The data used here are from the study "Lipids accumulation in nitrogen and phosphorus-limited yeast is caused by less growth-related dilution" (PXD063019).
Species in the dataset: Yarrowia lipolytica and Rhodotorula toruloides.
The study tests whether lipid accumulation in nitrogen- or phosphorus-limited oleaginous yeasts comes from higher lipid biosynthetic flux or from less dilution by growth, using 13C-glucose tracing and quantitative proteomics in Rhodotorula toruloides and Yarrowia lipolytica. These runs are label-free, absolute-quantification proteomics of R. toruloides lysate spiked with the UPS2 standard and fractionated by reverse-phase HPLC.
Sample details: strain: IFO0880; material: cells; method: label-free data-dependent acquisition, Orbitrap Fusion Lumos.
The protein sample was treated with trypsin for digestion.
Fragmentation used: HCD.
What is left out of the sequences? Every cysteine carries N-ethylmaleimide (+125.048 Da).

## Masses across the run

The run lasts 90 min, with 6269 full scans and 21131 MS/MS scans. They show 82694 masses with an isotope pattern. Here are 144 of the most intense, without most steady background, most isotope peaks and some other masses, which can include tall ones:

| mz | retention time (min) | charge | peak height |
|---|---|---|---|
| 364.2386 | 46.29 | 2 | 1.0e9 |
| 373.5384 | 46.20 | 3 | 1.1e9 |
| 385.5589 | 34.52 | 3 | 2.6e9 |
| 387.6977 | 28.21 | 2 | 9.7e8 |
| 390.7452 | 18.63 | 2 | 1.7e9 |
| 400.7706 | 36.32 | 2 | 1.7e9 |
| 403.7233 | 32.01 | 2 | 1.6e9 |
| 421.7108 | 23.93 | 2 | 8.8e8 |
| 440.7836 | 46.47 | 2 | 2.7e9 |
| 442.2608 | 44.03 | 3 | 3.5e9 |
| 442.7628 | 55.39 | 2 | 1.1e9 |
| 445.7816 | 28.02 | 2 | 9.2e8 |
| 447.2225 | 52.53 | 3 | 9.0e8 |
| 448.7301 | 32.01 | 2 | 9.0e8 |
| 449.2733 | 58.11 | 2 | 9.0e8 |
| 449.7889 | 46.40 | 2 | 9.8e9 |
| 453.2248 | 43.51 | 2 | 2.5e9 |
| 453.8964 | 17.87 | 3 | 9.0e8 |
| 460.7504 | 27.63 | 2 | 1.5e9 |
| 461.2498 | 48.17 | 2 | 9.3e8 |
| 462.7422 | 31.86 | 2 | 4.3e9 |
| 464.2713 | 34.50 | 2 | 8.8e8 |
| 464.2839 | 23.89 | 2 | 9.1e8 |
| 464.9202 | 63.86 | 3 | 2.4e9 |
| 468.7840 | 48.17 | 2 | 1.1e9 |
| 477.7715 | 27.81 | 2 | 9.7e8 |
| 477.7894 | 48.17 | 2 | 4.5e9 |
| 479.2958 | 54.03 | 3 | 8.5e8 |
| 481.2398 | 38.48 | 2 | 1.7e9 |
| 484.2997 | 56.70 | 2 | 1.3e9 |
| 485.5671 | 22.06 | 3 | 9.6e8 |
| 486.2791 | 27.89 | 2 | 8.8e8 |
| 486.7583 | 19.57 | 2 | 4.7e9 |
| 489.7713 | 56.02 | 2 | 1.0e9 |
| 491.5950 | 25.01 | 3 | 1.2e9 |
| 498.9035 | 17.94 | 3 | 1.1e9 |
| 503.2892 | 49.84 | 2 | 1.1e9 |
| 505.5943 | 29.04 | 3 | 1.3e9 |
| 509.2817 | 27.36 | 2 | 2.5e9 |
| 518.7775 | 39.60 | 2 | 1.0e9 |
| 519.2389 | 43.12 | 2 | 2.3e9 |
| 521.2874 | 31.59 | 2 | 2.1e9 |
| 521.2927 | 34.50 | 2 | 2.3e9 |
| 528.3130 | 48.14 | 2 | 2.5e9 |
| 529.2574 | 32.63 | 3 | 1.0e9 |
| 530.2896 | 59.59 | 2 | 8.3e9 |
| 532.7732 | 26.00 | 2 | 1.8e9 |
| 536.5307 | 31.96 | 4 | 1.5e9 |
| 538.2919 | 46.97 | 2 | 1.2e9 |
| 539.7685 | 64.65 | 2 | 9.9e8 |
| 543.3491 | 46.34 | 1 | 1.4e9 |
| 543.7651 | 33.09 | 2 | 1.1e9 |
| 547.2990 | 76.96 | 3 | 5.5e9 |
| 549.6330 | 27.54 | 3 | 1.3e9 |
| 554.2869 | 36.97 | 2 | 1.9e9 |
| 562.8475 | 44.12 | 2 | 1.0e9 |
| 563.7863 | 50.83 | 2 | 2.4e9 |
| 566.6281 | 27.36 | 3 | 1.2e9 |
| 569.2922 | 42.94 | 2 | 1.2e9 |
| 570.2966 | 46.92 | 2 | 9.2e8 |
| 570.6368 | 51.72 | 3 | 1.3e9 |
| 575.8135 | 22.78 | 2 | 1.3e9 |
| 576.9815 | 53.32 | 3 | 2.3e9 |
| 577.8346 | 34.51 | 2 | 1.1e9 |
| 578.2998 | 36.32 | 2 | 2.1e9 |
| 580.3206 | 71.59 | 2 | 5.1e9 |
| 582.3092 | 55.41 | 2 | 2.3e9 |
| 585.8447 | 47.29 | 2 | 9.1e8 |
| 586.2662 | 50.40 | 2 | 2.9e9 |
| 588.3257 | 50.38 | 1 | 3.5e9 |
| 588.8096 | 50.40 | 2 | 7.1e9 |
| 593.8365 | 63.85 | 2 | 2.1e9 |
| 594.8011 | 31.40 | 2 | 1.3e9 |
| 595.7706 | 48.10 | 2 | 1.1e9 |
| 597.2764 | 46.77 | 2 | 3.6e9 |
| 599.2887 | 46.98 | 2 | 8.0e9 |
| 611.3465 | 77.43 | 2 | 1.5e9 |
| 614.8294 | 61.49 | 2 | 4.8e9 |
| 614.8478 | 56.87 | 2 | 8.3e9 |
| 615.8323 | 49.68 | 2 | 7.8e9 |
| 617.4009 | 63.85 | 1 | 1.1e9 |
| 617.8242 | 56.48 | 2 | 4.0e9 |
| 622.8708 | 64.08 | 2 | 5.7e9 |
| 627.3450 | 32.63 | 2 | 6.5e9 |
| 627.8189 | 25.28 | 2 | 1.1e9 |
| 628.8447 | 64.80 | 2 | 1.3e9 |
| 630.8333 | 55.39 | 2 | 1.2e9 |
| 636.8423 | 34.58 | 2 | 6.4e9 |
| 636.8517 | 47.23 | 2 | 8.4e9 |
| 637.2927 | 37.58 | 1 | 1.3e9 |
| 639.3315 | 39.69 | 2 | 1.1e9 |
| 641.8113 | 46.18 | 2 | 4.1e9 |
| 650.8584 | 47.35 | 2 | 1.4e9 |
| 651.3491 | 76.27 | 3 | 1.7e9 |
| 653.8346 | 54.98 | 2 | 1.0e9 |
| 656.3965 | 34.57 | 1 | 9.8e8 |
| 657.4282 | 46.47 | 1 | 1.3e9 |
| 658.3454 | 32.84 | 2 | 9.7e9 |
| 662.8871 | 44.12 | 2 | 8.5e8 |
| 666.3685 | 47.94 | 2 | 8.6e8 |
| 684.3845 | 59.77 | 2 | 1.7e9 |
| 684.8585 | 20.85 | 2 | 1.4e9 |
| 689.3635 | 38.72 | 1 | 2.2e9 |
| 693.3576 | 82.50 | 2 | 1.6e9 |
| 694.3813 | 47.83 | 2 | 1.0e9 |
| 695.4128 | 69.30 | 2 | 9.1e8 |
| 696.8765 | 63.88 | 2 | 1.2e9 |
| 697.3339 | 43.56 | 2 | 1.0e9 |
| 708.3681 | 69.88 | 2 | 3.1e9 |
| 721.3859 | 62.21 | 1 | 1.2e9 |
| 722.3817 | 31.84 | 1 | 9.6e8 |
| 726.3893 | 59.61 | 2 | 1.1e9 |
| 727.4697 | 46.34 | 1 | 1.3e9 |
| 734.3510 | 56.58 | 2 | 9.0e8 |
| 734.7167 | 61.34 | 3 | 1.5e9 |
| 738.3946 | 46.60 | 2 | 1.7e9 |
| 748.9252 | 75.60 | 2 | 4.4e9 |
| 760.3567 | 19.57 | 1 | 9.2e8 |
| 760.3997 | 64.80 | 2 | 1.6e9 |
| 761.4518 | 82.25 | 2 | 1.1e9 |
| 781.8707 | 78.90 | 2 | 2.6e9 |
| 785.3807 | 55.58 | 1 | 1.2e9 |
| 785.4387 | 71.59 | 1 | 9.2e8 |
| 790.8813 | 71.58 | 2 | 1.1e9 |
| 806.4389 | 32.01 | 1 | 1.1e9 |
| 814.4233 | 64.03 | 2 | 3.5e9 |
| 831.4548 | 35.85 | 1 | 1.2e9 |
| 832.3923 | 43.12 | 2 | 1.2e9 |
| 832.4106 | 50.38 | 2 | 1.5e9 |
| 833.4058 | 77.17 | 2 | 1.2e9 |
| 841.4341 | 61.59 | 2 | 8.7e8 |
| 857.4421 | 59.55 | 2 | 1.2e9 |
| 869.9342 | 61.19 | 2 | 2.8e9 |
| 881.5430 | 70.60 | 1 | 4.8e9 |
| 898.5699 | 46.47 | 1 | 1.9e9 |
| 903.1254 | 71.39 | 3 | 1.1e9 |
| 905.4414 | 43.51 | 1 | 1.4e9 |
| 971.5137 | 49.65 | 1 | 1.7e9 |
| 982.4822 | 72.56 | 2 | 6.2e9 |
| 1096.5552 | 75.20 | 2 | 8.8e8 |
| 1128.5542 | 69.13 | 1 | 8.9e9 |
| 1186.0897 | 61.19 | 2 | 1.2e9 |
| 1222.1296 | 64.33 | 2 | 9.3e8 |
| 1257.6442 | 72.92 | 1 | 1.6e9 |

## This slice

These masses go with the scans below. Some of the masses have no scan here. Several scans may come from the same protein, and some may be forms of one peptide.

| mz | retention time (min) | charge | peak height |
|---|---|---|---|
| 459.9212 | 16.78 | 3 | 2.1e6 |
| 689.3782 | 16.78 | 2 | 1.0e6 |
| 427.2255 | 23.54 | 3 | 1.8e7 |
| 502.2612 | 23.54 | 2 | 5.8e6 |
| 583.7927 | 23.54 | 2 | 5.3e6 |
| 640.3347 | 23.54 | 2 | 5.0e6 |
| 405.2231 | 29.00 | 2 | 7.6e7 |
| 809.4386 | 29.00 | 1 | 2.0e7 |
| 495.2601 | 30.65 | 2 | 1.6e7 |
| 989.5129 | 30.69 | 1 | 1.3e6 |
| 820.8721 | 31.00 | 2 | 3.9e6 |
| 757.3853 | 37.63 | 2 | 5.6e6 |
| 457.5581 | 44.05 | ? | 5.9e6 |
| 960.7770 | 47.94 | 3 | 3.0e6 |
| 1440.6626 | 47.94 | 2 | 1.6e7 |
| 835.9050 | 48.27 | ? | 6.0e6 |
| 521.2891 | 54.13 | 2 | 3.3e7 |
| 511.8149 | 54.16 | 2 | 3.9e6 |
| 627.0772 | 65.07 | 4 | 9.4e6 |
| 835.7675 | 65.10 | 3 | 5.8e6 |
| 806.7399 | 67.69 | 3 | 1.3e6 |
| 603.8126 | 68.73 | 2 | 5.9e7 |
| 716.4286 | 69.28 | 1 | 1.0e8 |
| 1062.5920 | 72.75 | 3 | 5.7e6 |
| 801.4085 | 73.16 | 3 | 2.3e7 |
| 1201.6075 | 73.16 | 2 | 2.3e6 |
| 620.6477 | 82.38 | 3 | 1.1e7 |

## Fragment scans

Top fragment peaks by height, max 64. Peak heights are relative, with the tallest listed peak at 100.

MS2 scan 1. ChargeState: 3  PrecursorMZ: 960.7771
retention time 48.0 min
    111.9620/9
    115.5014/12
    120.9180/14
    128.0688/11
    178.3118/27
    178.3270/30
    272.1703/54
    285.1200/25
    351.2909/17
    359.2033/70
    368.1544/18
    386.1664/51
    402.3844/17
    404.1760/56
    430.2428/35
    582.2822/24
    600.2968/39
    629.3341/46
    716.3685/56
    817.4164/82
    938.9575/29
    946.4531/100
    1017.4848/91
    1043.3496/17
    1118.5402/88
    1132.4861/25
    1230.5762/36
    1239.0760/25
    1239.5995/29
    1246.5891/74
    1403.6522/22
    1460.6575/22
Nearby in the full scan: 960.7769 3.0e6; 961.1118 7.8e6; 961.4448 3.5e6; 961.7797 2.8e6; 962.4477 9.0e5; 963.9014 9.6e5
Suggested sequence: SGSATPVSGEGSQGFEGVQTAETSAQASPR (0.90)
Matched peaks:
- y2, 272.1703
- b4-H2O, 285.1200
- y3, 359.2033
- b5-H2O, 386.1664
- b5, 404.1760
- y4, 430.2428
- b7-H2O, 582.2822
- b7, 600.2968
- y6, 629.3341
- y7, 716.3685
- y8, 817.4164
- y9, 946.4531
- y10, 1017.4848
- y11, 1118.5402
- y23-NH3 2+, 1132.4861
- y25-NH3 2+, 1230.5762
- y25 2+, 1239.0760
- y12, 1246.5891

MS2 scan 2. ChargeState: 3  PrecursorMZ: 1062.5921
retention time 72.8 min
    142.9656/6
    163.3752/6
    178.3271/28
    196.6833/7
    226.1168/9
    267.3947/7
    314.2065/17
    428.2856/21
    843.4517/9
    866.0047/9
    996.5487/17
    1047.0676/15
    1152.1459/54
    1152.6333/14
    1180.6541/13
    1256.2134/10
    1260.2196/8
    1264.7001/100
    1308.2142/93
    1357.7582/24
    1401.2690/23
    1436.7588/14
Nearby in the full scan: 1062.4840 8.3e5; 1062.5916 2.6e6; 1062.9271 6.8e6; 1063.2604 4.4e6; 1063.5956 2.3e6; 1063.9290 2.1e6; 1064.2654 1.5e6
Suggested sequence: SLLASVSPQPITPYRPVAQPTAIANGQPALK (0.90)
Matched peaks:
- int(PQ), 226.1168
- b3, 314.2065
- y4, 428.2856
- y19 2+, 996.5487
- y20 2+, 1047.0676
- y22 2+, 1152.1459
- y12, 1180.6541
- y24 2+, 1264.7001
- y25 2+, 1308.2142
- y26 2+, 1357.7582
- y27 2+, 1401.2690
- b14-H2O, 1436.7588

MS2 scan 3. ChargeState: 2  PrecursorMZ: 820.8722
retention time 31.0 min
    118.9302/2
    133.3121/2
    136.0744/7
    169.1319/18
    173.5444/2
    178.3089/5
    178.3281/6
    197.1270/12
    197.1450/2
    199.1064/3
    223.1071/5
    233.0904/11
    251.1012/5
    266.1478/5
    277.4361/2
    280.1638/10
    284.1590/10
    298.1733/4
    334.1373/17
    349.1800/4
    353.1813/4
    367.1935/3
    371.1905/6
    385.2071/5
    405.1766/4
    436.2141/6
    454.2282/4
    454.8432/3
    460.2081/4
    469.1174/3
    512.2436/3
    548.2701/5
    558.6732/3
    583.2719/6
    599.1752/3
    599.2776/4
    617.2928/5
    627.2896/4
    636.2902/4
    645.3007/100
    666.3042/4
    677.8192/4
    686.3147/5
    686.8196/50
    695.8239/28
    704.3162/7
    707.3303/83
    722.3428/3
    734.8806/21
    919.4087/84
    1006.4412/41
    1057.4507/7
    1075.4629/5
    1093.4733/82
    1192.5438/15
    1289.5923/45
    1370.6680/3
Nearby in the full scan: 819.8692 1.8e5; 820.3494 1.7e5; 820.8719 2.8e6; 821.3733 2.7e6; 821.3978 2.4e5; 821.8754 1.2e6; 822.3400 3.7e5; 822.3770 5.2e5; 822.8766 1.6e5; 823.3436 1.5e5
Suggested sequence: YSTPVSSPDPSSSSSR (0.99)
Matched peaks:
- imm(Y), 136.0744
- int(PV-CO), 169.1319
- int(PV), 197.1270
- int(TP), 199.1064
- a2, 223.1071
- b2-H2O, 233.0904
- b2, 251.1012
- int(PVS-H2O), 266.1478
- int(TPV-H2O), 280.1638
- int(PVS), 284.1590
- int(TPV), 298.1733
- b3-H2O, 334.1373
- y3, 349.1800
- int(PVSS), 371.1905
- int(STPV), 385.2071
- y4, 436.2141
- y9 2+, 460.2081
- b5, 548.2701
- int(PVSSPD), 583.2719
- b6-H2O, 617.2928
- y13-H2O 2+, 636.2902
- y13 2+, 645.3007
- y14-H2O 2+, 686.8196
- y14 2+, 695.8239
- b7-H2O, 704.3162
- y7, 707.3303
- y9, 919.4087
- y10, 1006.4412
- y11-H2O, 1075.4629
- y11, 1093.4733
- y12, 1192.5438
- y13, 1289.5923

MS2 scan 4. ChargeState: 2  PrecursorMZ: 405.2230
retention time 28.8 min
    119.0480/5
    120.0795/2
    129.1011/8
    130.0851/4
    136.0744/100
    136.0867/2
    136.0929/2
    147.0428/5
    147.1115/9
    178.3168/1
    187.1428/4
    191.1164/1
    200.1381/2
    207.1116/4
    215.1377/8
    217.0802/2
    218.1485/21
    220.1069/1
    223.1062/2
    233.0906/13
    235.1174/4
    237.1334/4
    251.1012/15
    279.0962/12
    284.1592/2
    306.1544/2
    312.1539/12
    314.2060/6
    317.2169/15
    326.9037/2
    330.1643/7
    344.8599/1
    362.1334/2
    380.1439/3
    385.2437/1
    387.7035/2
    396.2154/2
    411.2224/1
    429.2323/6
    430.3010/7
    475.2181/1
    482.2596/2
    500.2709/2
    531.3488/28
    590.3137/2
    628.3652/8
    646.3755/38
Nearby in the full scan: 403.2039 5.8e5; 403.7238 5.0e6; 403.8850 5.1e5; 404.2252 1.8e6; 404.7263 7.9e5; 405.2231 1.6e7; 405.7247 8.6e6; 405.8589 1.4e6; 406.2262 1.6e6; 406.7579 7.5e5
Suggested sequence: YDTLVAK (0.99)
Matched peaks:
- y1-H2O, 129.1011
- y1-NH3, 130.0851
- imm(Y), 136.0744
- y1, 147.1115
- int(TL-CO), 187.1428
- y2-H2O, 200.1381
- int(TL), 215.1377
- int(DT), 217.0802
- y2, 218.1485
- a2, 251.1012
- b2, 279.0962
- int(DTL-H2O), 312.1539
- int(TLV), 314.2060
- y3, 317.2169
- int(DTL), 330.1643
- b3-H2O, 362.1334
- b3, 380.1439
- int(TLVA), 385.2437
- precursor-H2O 2+, 396.2154
- int(DTLV), 429.2323
- y4, 430.3010
- b4-H2O, 475.2181
- y5, 531.3488
- y6-H2O, 628.3652
- y6, 646.3755

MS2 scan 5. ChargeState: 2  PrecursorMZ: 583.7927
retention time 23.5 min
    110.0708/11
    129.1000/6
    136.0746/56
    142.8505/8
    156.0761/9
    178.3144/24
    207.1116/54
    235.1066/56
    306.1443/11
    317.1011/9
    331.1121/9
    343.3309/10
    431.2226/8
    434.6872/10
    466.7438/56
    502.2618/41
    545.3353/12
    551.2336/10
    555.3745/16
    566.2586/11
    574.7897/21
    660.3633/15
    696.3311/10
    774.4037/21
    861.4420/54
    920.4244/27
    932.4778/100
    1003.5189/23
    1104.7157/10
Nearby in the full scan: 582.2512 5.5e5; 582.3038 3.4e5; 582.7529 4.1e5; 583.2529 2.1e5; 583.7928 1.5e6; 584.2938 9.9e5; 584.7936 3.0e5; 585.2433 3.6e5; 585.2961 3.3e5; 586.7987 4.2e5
Suggested sequence: YAASNDEIRK (0.99)
Matched peaks:
- imm(Y), 136.0746
- a2, 207.1116
- b2, 235.1066
- b3, 306.1443
- y7 2+, 431.2226
- y8 2+, 466.7438
- y9 2+, 502.2618
- y4, 545.3353
- precursor-H2O 2+, 574.7897
- y5, 660.3633
- y6, 774.4037
- y7, 861.4420
- y8, 932.4778
- y9, 1003.5189

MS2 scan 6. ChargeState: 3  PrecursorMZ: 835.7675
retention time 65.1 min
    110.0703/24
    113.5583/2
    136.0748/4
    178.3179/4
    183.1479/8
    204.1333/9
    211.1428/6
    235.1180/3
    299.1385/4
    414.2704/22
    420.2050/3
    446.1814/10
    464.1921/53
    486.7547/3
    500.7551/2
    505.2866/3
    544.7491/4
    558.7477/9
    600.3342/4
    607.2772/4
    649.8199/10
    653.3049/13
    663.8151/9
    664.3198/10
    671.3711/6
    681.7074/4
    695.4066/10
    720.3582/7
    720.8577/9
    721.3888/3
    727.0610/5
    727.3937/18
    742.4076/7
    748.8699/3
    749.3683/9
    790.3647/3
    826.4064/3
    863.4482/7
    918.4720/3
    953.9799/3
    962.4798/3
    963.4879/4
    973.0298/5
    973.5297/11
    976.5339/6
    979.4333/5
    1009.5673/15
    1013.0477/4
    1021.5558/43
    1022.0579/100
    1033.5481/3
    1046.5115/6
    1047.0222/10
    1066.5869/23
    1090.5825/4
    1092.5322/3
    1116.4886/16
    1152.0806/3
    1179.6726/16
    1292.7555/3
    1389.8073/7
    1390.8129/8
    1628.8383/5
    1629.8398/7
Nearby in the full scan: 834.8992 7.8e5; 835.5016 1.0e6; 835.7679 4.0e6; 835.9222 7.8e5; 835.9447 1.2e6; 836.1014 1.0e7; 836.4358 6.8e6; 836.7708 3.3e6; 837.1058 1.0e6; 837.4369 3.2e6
Suggested sequence: YYHPPSSFHPILGPGLAAGEPIGK (0.99)
Matched peaks:
- imm(H), 110.0703
- imm(Y), 136.0748
- int(PI-CO), 183.1479
- y2, 204.1333
- int(PI), 211.1428
- int(HP), 235.1180
- a2, 299.1385
- y4, 414.2704
- b3-H2O, 446.1814
- b3, 464.1921
- y11 2+, 505.2866
- b9 2+, 558.7477
- y6, 600.3342
- b10 2+, 607.2772
- int(PPSSFH), 653.3049
- b11 2+, 663.8151
- b11 2+ M+1, 664.3198
- y7, 671.3711
- y15 2+, 695.4066
- b12 2+, 720.3582
- b12 2+ M+1, 720.8577
- y22 3+, 727.0610
- y8, 742.4076
- b13 2+, 748.8699
- y20 2+, 973.0298
- y20 2+ M+1, 973.5297
- b8, 979.4333
- y11, 1009.5673
- y21-NH3 2+, 1013.0477
- y21 2+, 1021.5558
- y21 2+ M+1, 1022.0579
- b20 2+, 1046.5115
- b20 2+ M+1, 1047.0222
- y12, 1066.5869
- b9, 1116.4886
- y13, 1179.6726
- y14, 1292.7555
- y15, 1389.8073
- y15 M+1, 1390.8129

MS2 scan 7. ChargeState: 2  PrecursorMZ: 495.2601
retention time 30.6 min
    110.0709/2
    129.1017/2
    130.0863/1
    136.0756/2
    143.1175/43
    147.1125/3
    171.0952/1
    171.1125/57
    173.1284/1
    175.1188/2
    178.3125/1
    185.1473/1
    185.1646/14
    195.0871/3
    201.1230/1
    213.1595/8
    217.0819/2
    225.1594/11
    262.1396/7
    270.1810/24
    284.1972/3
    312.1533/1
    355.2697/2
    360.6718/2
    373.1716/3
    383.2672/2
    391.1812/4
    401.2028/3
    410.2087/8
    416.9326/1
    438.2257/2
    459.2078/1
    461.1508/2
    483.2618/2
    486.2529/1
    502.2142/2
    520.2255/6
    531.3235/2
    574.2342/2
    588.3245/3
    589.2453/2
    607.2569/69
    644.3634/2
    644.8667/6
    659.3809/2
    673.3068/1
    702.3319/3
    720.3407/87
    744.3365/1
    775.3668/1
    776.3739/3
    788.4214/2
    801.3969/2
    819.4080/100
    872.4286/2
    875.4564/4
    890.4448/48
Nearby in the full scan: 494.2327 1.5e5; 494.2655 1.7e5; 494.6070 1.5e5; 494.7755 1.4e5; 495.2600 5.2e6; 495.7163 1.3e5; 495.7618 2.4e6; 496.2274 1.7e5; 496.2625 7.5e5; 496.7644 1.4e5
Suggested sequence: VAVLSEEDK (0.99)
Matched peaks:
- y1-H2O, 129.1017
- y1-NH3, 130.0863
- a2, 143.1175
- y1, 147.1125
- b2, 171.1125
- int(LS-CO), 173.1284
- int(VL-CO), 185.1646
- int(LS), 201.1230
- int(VL), 213.1595
- int(SE), 217.0819
- y2, 262.1396
- b3, 270.1810
- int(AVL), 284.1972
- a4, 355.2697
- y6 2+, 360.6718
- y3-H2O, 373.1716
- b4, 383.2672
- y3, 391.1812
- y7-H2O 2+, 401.2028
- y7 2+, 410.2087
- int(LSEE), 459.2078
- int(SEED), 461.1508
- precursor-H2O 2+, 486.2529
- y4-H2O, 502.2142
- y4, 520.2255
- y5-H2O, 589.2453
- y5, 607.2569
- y6-H2O, 702.3319
- y6, 720.3407
- y7-H2O, 801.3969
- y7, 819.4080
- y8-H2O, 872.4286
- y8, 890.4448

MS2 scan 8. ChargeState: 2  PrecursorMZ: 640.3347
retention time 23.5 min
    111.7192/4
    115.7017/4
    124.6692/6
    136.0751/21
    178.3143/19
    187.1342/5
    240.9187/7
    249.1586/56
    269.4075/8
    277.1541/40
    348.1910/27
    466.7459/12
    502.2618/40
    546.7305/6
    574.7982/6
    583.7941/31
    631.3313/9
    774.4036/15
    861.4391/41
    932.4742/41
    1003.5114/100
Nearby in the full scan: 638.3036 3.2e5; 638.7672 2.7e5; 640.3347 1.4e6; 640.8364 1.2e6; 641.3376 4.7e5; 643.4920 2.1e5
Compared with scan 5, the neutral mass is about 113.08 Da heavier. The two peak together, so the shorter may have broken off the longer in the ion source. Recurring here: that scan's y6, y7, y8, y8 2+, y9 and y9 2+. Shifted by that mass: scan 5's b2 to 348.1910 (b3 here).
Suggested sequence: LYAASNDEIRK (0.99)
Matched peaks:
- imm(Y), 136.0751
- a2, 249.1586
- b2, 277.1541
- b3, 348.1910
- y8 2+, 466.7459
- y9 2+, 502.2618
- y10-H2O 2+, 574.7982
- y10 2+, 583.7941
- precursor-H2O 2+, 631.3313
- y6, 774.4036
- y7, 861.4391
- y8, 932.4742
- y9, 1003.5114

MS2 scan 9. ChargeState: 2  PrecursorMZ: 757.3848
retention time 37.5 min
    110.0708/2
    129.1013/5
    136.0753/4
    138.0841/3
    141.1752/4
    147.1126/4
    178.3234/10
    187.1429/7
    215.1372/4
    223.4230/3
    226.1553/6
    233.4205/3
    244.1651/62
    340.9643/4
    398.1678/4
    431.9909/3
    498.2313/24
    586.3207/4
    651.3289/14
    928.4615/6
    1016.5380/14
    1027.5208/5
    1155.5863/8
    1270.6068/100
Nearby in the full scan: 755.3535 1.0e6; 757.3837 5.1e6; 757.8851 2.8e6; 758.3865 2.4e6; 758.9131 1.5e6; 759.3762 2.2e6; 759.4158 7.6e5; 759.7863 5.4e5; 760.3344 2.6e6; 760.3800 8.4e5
Suggested sequence: PREDPVAYVQDPK (0.99)
Matched peaks:
- y1-H2O, 129.1013
- imm(Y), 136.0753
- y1, 147.1126
- y2-H2O, 226.1553
- y2, 244.1651
- b4, 498.2313
- y5, 586.3207
- b8, 928.4615
- y9, 1016.5380
- b9, 1027.5208
- b10, 1155.5863
- b11, 1270.6068

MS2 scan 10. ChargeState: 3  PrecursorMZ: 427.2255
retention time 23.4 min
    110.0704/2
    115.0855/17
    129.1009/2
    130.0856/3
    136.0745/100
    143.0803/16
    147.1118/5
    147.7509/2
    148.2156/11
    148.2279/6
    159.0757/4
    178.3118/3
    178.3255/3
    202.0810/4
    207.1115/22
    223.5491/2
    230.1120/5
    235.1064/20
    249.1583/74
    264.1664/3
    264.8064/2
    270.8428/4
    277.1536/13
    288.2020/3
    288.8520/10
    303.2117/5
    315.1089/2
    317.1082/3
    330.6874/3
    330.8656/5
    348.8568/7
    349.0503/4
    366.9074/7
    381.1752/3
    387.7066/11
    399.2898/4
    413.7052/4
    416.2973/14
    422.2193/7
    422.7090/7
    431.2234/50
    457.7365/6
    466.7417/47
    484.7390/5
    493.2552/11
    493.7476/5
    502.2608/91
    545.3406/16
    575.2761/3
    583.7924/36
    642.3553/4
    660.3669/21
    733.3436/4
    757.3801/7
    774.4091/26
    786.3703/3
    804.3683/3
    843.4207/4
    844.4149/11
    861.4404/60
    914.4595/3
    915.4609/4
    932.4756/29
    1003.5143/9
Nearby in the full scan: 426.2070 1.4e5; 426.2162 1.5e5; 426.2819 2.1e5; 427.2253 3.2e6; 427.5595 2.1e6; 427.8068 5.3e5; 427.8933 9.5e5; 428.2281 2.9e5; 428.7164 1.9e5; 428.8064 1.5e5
The same neutral mass as scan 8, in a different charge state and at about the same time. The peaks in common include that scan's b2, y6, y7, y8, y8 2+, y9, y9 2+ and y10 2+.
Suggested sequence: LYAASNDEIRK (0.99)
Matched peaks:
- int(AA-CO), 115.0855
- y1-H2O, 129.1009
- y1-NH3, 130.0856
- imm(Y), 136.0745
- int(AA), 143.0803
- y1, 147.1118
- int(AS), 159.0757
- int(SN), 202.0810
- int(YA-CO), 207.1115
- int(AAS), 230.1120
- int(YA), 235.1064
- a2, 249.1583
- y4-H2O 2+, 264.1664
- b2, 277.1536
- y2, 303.2117
- int(SND), 317.1082
- y5 2+, 330.6874
- y6 2+, 387.7066
- y3, 416.2973
- y7-H2O 2+, 422.2193
- y7-NH3 2+, 422.7090
- y7 2+, 431.2234
- y8-H2O 2+, 457.7365
- y8 2+, 466.7417
- y9-H2O 2+, 493.2552
- y9-NH3 2+, 493.7476
- y9 2+, 502.2608
- y4, 545.3406
- y10-NH3 2+, 575.2761
- y10 2+, 583.7924
- y5-H2O, 642.3553
- y5, 660.3669
- y6-NH3, 757.3801
- y6, 774.4091
- y7-NH3, 844.4149
- y7, 861.4404
- y8-H2O, 914.4595
- y8, 932.4756
- y9, 1003.5143

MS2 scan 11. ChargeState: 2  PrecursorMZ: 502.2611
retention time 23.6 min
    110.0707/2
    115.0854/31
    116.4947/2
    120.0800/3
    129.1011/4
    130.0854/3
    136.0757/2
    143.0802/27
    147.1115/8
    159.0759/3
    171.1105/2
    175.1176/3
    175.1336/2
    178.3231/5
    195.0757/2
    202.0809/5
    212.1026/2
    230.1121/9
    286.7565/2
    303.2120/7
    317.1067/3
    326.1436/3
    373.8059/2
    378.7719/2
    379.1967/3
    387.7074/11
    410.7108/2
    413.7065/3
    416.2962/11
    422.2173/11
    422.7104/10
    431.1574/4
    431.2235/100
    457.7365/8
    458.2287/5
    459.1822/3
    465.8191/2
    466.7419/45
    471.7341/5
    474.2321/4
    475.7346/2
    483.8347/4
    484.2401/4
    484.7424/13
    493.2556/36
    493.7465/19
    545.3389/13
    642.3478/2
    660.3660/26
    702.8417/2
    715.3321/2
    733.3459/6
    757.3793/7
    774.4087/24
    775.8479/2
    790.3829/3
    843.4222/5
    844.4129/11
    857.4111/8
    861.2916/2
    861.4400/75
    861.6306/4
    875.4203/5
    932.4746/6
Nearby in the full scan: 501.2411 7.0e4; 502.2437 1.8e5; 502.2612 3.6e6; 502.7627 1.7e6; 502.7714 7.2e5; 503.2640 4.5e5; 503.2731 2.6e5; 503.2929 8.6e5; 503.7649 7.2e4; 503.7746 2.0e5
Relative to scan 5, the neutral mass is about 163.06 Da lighter. The two peak together, so the shorter may have broken off the longer in the ion source. Shared peaks include scan 5's y4, y5, y6, y7, y7 2+, y8 and y8 2+. Moved by the same mass: scan 5's b3 to 143.0802 (b2 here).
Suggested sequence: AASNDEIRK (0.99)
Matched peaks:
- a2, 115.0854
- y1-H2O, 129.1011
- y1-NH3, 130.0854
- b2, 143.0802
- y1, 147.1115
- int(AS), 159.0759
- int(SN), 202.0809
- b3-H2O, 212.1026
- b3, 230.1121
- y2, 303.2120
- int(SND), 317.1067
- b4-H2O, 326.1436
- y6-NH3 2+, 379.1967
- y6 2+, 387.7074
- y3, 416.2962
- y7-H2O 2+, 422.2173
- y7-NH3 2+, 422.7104
- y7 2+, 431.2235
- y8-H2O 2+, 457.7365
- y8-NH3 2+, 458.2287
- b5, 459.1822
- y8 2+, 466.7419
- precursor-H2O 2+, 493.2556
- precursor-NH3 2+, 493.7465
- y4, 545.3389
- y5, 660.3660
- y6-NH3, 757.3793
- y6, 774.4087
- y7-H2O, 843.4222
- y7-NH3, 844.4129
- b8, 857.4111
- y7, 861.4400
- y8, 932.4746

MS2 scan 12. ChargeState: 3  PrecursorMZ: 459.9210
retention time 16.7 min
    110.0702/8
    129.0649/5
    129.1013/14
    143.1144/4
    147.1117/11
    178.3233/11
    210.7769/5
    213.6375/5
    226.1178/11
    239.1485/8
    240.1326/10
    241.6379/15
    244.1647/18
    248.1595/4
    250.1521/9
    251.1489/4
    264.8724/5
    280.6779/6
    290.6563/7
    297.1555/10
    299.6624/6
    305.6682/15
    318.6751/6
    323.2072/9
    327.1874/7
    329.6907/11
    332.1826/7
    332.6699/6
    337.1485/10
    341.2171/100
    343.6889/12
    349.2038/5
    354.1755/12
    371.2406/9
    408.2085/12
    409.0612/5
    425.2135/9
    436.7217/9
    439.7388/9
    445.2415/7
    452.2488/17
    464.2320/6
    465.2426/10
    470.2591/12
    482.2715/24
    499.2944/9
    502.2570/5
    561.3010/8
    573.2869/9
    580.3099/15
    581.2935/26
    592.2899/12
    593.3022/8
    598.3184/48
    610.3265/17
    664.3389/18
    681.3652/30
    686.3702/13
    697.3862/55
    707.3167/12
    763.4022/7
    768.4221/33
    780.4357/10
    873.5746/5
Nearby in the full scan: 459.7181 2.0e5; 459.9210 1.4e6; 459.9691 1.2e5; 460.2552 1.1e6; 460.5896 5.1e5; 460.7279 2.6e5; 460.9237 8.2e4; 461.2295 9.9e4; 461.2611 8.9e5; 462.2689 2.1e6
Suggested sequence: KQPQQAVQEPPK (0.99)
Matched peaks:
- y1-H2O, 129.1013
- y1, 147.1117
- int(QP), 226.1178
- b2-H2O, 239.1485
- b2-NH3, 240.1326
- b4 2+, 241.6379
- y2, 244.1647
- y5-H2O 2+, 290.6563
- b5-NH3 2+, 297.1555
- y5 2+, 299.6624
- b5 2+, 305.6682
- y3-H2O, 323.2072
- b6-H2O 2+, 332.1826
- b6-NH3 2+, 332.6699
- y3, 341.2171
- int(QPQ), 354.1755
- int(PQQA), 425.2135
- y8-H2O 2+, 439.7388
- y4-H2O, 452.2488
- b4-NH3, 465.2426
- y4, 470.2591
- b4, 482.2715
- y10 2+, 561.3010
- y5-H2O, 580.3099
- y5-NH3, 581.2935
- b5-NH3, 593.3022
- y5, 598.3184
- b5, 610.3265
- b6-NH3, 664.3389
- b6, 681.3652
- y6, 697.3862
- b7-NH3, 763.4022
- y7, 768.4221
- b7, 780.4357
Another precursor seems to contribute: LHHGGALEGQEDGADTTK, 4+, precursor 459.72. Ions: y2 248.1595, b2 251.1489, y4 464.2320, b6 573.2869, y6 592.2899, b7 686.3702, y7 707.3167

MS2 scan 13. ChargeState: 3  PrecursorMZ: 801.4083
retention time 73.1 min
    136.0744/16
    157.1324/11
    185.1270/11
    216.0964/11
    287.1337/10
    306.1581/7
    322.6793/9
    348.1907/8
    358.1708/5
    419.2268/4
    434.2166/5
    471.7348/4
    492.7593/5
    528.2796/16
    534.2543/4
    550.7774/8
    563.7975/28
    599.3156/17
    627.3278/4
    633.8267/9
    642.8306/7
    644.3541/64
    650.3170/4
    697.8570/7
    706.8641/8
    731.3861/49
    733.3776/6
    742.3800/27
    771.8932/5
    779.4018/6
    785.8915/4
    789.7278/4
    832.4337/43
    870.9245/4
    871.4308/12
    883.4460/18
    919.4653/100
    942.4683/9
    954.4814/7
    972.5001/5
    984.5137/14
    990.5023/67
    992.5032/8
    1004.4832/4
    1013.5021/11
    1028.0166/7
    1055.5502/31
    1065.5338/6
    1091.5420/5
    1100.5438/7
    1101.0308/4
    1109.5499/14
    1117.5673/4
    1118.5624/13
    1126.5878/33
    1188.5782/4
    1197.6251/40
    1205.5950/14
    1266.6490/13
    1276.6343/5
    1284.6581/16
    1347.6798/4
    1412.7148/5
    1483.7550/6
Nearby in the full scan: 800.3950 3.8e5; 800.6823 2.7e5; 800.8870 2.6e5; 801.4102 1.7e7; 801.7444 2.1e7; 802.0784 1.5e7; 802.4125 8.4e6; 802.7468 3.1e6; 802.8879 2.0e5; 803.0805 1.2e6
Suggested sequence: LAYADLSHLAAASQASTSPLQMR (0.99)
Matched peaks:
- imm(Y), 136.0744
- a2, 157.1324
- b2, 185.1270
- int(SQ), 216.0964
- int(ASQ), 287.1337
- y2, 306.1581
- y5 2+, 322.6793
- b3, 348.1907
- int(AASQ), 358.1708
- b4, 419.2268
- y3, 434.2166
- b9 2+, 492.7593
- b10 2+, 528.2796
- b5, 534.2543
- y10-H2O 2+, 550.7774
- b11 2+, 563.7975
- b12 2+, 599.3156
- y5-NH3, 627.3278
- b13-H2O 2+, 633.8267
- b13 2+, 642.8306
- y5, 644.3541
- b14-H2O 2+, 697.8570
- b14 2+, 706.8641
- y6, 731.3861
- b15-H2O 2+, 733.3776
- b15 2+, 742.3800
- b16 2+, 785.8915
- y7, 832.4337
- b18-H2O 2+, 870.9245
- b8, 871.4308
- y8, 919.4653
- y9-H2O, 972.5001
- b9, 984.5137
- y9, 990.5023
- y19 2+, 992.5032
- y20 2+, 1028.0166
- b10, 1055.5502
- y10-H2O, 1100.5438
- y21-NH3 2+, 1101.0308
- y21 2+, 1109.5499
- y10, 1118.5624
- b11, 1126.5878
- b12, 1197.6251
- y11, 1205.5950
- b13-H2O, 1266.6490
- y12, 1276.6343
- b13, 1284.6581
- b14, 1412.7148
- b15, 1483.7550

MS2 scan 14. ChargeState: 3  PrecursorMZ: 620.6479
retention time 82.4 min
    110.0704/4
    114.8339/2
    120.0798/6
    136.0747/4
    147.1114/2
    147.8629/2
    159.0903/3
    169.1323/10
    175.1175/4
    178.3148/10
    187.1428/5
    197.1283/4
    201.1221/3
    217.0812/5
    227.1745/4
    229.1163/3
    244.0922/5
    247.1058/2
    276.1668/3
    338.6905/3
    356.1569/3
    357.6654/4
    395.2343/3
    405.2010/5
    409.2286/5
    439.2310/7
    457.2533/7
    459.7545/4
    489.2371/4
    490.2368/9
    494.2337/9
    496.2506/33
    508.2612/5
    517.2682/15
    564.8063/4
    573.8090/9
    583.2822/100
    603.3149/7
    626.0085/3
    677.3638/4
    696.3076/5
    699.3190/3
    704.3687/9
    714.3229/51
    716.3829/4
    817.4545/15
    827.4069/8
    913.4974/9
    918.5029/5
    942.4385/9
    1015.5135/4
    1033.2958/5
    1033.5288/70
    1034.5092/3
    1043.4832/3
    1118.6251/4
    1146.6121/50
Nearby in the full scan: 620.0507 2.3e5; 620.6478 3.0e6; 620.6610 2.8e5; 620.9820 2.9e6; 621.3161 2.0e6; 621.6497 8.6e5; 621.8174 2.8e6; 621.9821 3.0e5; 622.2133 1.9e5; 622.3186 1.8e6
Suggested sequence: DQLHPLLTDLMSGYTR (0.99)
Matched peaks:
- imm(H), 110.0704
- imm(Y), 136.0747
- y1, 175.1175
- int(DL-CO), 201.1221
- int(TD), 217.0812
- int(LL), 227.1745
- int(DL), 229.1163
- b2, 244.0922
- y2, 276.1668
- y6 2+, 357.6654
- y7-H2O 2+, 405.2010
- b7 2+, 409.2286
- y3, 439.2310
- b8 2+, 459.7545
- b4, 494.2337
- y4, 496.2506
- b9-H2O 2+, 508.2612
- b9 2+, 517.2682
- b10-H2O 2+, 564.8063
- b10 2+, 573.8090
- y5, 583.2822
- y6-H2O, 696.3076
- b6, 704.3687
- y6, 714.3229
- b7, 817.4545
- y7, 827.4069
- b8, 918.5029
- y8, 942.4385
- b9-H2O, 1015.5135
- b9, 1033.5288
- y9, 1043.4832
- a10, 1118.6251
- b10, 1146.6121

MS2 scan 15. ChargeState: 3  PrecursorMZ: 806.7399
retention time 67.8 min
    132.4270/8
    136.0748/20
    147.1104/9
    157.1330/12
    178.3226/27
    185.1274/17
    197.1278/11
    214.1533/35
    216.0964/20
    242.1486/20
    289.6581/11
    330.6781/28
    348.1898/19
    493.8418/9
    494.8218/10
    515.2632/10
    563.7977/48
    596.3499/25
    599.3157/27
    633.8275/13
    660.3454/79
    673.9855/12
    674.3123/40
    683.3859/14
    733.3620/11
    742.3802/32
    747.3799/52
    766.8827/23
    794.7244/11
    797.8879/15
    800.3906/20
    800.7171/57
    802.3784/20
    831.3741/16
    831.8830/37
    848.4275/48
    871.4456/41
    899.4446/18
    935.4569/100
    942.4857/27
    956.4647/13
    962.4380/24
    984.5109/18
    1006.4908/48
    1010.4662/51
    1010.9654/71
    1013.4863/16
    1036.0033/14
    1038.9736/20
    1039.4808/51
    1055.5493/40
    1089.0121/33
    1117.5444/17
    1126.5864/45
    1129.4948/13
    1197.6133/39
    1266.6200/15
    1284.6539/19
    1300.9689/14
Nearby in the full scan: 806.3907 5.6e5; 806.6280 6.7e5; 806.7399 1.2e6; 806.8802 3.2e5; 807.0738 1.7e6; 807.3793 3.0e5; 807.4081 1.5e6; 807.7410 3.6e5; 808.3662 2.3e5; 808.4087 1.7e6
Compared with scan 13, the neutral mass is about 15.99 Da heavier. The peaks in common include that scan's b9, b10, b11, b11 2+, b12, b12 2+, b13 and b15 2+. Shifted by that mass, divided by the ion's charge: that scan's y5 to 660.3454, y5 2+ to 330.6781, y6 to 747.3799, y7 to 848.4275, y8 to 935.4569.
Suggested sequence: LAYADLSHLAAASQASTSPLQM(ox)R (0.99)
Matched peaks:
- imm(Y), 136.0748
- a2, 157.1330
- b2, 185.1274
- int(LQ-CO), 214.1533
- int(SQ), 216.0964
- int(LQ), 242.1486
- y5 2+, 330.6781
- b3, 348.1898
- b11 2+, 563.7977
- y5-CH4SO, 596.3499
- b12 2+, 599.3157
- b13-H2O 2+, 633.8275
- y5, 660.3454
- y6-CH4SO, 683.3859
- b15 2+, 742.3802
- y6, 747.3799
- y7, 848.4275
- y8, 935.4569
- b9, 984.5109
- y9, 1006.4908
- y20 2+, 1036.0033
- b10, 1055.5493
- y21 2+, 1117.5444
- b11, 1126.5864
- b12, 1197.6133
- b13, 1284.6539

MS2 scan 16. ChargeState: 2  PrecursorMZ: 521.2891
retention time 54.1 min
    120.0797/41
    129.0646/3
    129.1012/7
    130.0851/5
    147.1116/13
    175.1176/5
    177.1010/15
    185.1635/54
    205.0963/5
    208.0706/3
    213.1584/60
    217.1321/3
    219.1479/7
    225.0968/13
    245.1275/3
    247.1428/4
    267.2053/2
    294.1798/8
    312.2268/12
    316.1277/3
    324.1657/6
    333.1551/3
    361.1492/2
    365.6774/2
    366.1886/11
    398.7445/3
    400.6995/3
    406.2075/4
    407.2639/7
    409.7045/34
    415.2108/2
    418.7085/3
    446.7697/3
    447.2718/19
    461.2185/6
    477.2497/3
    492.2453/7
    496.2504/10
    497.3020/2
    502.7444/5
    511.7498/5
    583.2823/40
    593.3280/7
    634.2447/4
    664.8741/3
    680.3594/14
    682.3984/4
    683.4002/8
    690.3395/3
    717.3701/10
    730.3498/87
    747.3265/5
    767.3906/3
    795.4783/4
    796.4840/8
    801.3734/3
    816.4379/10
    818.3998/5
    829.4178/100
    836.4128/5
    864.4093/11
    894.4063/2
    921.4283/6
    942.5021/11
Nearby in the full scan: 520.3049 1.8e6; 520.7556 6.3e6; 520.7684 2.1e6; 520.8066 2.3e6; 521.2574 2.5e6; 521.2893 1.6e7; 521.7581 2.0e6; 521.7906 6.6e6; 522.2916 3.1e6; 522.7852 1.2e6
Suggested sequence: VLVFSGYTR (0.99)
Matched peaks:
- imm(F), 120.0797
- y1, 175.1176
- a2, 185.1635
- b2, 213.1584
- int(VF-CO), 219.1479
- int(VF), 247.1428
- b3, 312.2268
- y6 2+, 365.6774
- y7-H2O 2+, 406.2075
- y7 2+, 415.2108
- y4, 496.2504
- y5, 583.2823
- y6, 730.3498
- y7, 829.4178
- y8, 942.5021

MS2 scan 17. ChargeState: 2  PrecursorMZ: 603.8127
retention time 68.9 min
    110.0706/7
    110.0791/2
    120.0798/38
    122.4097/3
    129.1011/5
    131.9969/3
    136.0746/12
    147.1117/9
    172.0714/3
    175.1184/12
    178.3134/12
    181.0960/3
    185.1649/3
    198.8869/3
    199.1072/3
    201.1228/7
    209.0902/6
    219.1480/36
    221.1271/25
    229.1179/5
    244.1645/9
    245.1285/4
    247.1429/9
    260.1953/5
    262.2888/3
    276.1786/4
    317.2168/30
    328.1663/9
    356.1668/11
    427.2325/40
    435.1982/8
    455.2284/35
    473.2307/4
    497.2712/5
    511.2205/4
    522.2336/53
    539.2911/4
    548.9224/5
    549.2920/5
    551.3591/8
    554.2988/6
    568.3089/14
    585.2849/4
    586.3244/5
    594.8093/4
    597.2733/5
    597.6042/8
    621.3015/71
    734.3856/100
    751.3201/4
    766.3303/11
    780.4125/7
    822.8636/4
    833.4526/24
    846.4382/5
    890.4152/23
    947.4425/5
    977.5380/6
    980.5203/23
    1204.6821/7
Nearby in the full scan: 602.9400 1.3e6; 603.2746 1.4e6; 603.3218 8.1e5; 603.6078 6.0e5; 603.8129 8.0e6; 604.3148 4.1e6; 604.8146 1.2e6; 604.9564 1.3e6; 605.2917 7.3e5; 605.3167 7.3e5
Suggested sequence: EPFVLVSMER (0.99)
Matched peaks:
- imm(F), 120.0798
- y1, 175.1184
- a2, 199.1072
- b2-H2O, 209.0902
- int(FV-CO), 219.1480
- int(PF), 245.1285
- int(FV), 247.1429
- y3, 435.1982
- b4-H2O, 455.2284
- y4, 522.2336
- y9 2+, 539.2911
- b5-H2O, 568.3089
- b5, 586.3244
- precursor-H2O 2+, 594.8093
- y5, 621.3015
- y6, 734.3856
- y7, 833.4526
- y8, 980.5203

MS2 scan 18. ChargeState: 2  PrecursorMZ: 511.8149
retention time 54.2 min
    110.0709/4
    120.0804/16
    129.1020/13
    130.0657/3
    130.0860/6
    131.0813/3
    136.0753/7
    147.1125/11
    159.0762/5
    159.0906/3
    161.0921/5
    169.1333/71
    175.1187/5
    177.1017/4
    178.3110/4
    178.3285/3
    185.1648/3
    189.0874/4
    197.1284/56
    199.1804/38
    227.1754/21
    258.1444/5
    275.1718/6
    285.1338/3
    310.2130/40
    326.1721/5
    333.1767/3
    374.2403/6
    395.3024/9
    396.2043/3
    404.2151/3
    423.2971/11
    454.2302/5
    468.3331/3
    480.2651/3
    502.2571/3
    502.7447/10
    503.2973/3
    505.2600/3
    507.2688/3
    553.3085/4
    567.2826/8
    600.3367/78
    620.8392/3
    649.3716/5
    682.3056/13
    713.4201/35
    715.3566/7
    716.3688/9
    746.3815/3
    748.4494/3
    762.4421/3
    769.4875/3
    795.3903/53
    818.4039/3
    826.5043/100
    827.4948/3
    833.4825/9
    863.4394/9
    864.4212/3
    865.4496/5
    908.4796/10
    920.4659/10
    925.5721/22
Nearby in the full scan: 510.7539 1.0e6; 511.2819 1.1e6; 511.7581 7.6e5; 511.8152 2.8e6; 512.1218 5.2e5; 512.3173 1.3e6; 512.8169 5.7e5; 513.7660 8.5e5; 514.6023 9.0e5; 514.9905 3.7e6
Suggested sequence: PVLLPEVQK (0.99)
Matched peaks:
- y1-H2O, 129.1020
- y1-NH3, 130.0860
- y1, 147.1125
- a2, 169.1333
- b2, 197.1284
- int(LL-CO), 199.1804
- int(LL), 227.1754
- y2-NH3, 258.1444
- y2, 275.1718
- b3, 310.2130
- int(PEV), 326.1721
- y3, 374.2403
- a4, 395.3024
- b4, 423.2971
- int(PEVQ), 454.2302
- y5, 600.3367
- y6, 713.4201
- y7, 826.5043
- y8, 925.5721

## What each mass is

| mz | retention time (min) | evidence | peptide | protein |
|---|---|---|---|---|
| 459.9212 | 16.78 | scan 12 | KQPQQAVQEPPK | BY PROTMAP: gi|472587294|gb|EMS24793.1| Sec1 family protein [Rhodosporidium toruloides NP11] gi|647401221|emb|CDR47304.1| RHTO0S14e01970g1_1 [Rhodosporidium toruloides] (A0A0K3CEC5) |
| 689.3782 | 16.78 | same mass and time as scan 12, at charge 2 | KQPQQAVQEPPK | BY PROTMAP: gi|472587294|gb|EMS24793.1| Sec1 family protein [Rhodosporidium toruloides NP11] gi|647401221|emb|CDR47304.1| RHTO0S14e01970g1_1 [Rhodosporidium toruloides] (A0A0K3CEC5) |
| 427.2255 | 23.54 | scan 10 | LYAASNDEIRK | ISWI chromatin-remodeling complex ATPase ISW2 (A0A2T0AIT5) |
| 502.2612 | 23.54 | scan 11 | AASNDEIRK | ISWI chromatin-remodeling complex ATPase ISW2 (A0A2T0AIT5) |
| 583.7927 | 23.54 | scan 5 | YAASNDEIRK | ISWI chromatin-remodeling complex ATPase ISW2 (A0A2T0AIT5) |
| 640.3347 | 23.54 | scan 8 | LYAASNDEIRK | ISWI chromatin-remodeling complex ATPase ISW2 (A0A2T0AIT5) |
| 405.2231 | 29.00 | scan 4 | YDTLVAK | BY PROTMAP: gi|342319758|gb|EGU11705.1| putative Importin-alpha export receptor [Rhodotorula glutinis ATCC 204091] (A0A0K3CKF9) |
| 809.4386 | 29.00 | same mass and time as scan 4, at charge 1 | YDTLVAK | BY PROTMAP: gi|342319758|gb|EGU11705.1| putative Importin-alpha export receptor [Rhodotorula glutinis ATCC 204091] (A0A0K3CKF9) |
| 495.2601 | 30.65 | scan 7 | VAVLSEEDK | BY PROTMAP: gi|472587294|gb|EMS24793.1| Sec1 family protein [Rhodosporidium toruloides NP11] gi|647401221|emb|CDR47304.1| RHTO0S14e01970g1_1 [Rhodosporidium toruloides] (A0A0K3CEC5) |
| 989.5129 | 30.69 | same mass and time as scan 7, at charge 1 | VAVLSEEDK | BY PROTMAP: gi|472587294|gb|EMS24793.1| Sec1 family protein [Rhodosporidium toruloides NP11] gi|647401221|emb|CDR47304.1| RHTO0S14e01970g1_1 [Rhodosporidium toruloides] (A0A0K3CEC5) |
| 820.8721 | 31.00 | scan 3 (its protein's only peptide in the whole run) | YSTPVSSPDPSSSSSR | Bi-functional protein secreted alpha-amylase/dextrinase (A0A2T0AII7) (rests on one peptide) |
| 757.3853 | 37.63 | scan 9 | PREDPVAYVQDPK | BY PROTMAP: gi|342319758|gb|EGU11705.1| putative Importin-alpha export receptor [Rhodotorula glutinis ATCC 204091] (A0A0K3CKF9) |
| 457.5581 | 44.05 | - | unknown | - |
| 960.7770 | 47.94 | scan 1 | SGSATPVSGEGSQGFEGVQTAETSAQASPR | ISWI chromatin-remodeling complex ATPase ISW2 (A0A2T0AIT5) |
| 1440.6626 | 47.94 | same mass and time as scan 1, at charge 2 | SGSATPVSGEGSQGFEGVQTAETSAQASPR | ISWI chromatin-remodeling complex ATPase ISW2 (A0A2T0AIT5) |
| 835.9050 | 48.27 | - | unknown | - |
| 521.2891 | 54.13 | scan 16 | VLVFSGYTR | ISWI chromatin-remodeling complex ATPase ISW2 (A0A2T0AIT5) |
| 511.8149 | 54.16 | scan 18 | PVLLPEVQK | BY PROTMAP: gi|342319758|gb|EGU11705.1| putative Importin-alpha export receptor [Rhodotorula glutinis ATCC 204091] (A0A0K3CKF9) |
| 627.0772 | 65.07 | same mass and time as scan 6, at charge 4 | YYHPPSSFHPILGPGLAAGEPIGK | BY PROTMAP: gi|472587294|gb|EMS24793.1| Sec1 family protein [Rhodosporidium toruloides NP11] gi|647401221|emb|CDR47304.1| RHTO0S14e01970g1_1 [Rhodosporidium toruloides] (A0A0K3CEC5) |
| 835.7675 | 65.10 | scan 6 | YYHPPSSFHPILGPGLAAGEPIGK | BY PROTMAP: gi|472587294|gb|EMS24793.1| Sec1 family protein [Rhodosporidium toruloides NP11] gi|647401221|emb|CDR47304.1| RHTO0S14e01970g1_1 [Rhodosporidium toruloides] (A0A0K3CEC5) |
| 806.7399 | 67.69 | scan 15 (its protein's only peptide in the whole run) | LAYADLSHLAAASQASTSPLQM(ox)R | Rab-GAP TBC domain-containing protein (A0A2T0A8Y4) (rests on one peptide) |
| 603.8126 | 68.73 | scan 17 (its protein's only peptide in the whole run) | EPFVLVSMER | BY PROTMAP: gi|472582869|gb|EMS20540.1| 26S proteasome regulatory subunit N9 [Rhodosporidium toruloides NP11] gi|647402130|emb|CDR48438.1| RHTO0S17e03620g1_1 [Rhodosporidium toruloides] (A0A0K3CPD0) (rests on one peptide) |
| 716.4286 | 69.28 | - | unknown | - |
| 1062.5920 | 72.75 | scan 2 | SLLASVSPQPITPYRPVAQPTAIANGQPALK | ISWI chromatin-remodeling complex ATPase ISW2 (A0A2T0AIT5) |
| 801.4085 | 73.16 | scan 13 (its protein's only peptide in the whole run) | LAYADLSHLAAASQASTSPLQMR | Rab-GAP TBC domain-containing protein (A0A2T0A8Y4) (rests on one peptide) |
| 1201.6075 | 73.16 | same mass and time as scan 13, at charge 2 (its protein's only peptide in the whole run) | LAYADLSHLAAASQASTSPLQMR | Rab-GAP TBC domain-containing protein (A0A2T0A8Y4) (rests on one peptide) |
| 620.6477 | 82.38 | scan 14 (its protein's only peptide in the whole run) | DQLHPLLTDLMSGYTR | Vacuolar protein sorting-associated protein 28 (A0A0K3CAH4) (rests on one peptide) |

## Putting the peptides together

- Scans 1, 2, 5, 8, 10, 11 and 16: 6 peptides of ISWI chromatin-remodeling complex ATPase ISW2 (AAT19DRAFT_8977, A0A2T0AIT5). These scans cover residues 42-71, 170-200, 615-623 and 870-880 of its 1084 residues.
- Scans 4, 9 and 18: 3 peptides of BY PROTMAP: gi|342319758|gb|EGU11705.1| putative Importin-alpha export receptor [Rhodotorula glutinis ATCC 204091] (FGENESH: predicted gene_6.484, A0A0K3CKF9). These scans cover residues 351-357, 874-882 and 966-978 of its 1023 residues.
- Scans 6, 7 and 12: 3 peptides of BY PROTMAP: gi|472587294|gb|EMS24793.1| Sec1 family protein [Rhodosporidium toruloides NP11] gi|647401221|emb|CDR47304.1| RHTO0S14e01970g1_1 [Rhodosporidium toruloides] (FGENESH: predicted gene_2.581, A0A0K3CEC5). These scans cover residues 100-111, 210-233 and 316-324 of its 750 residues.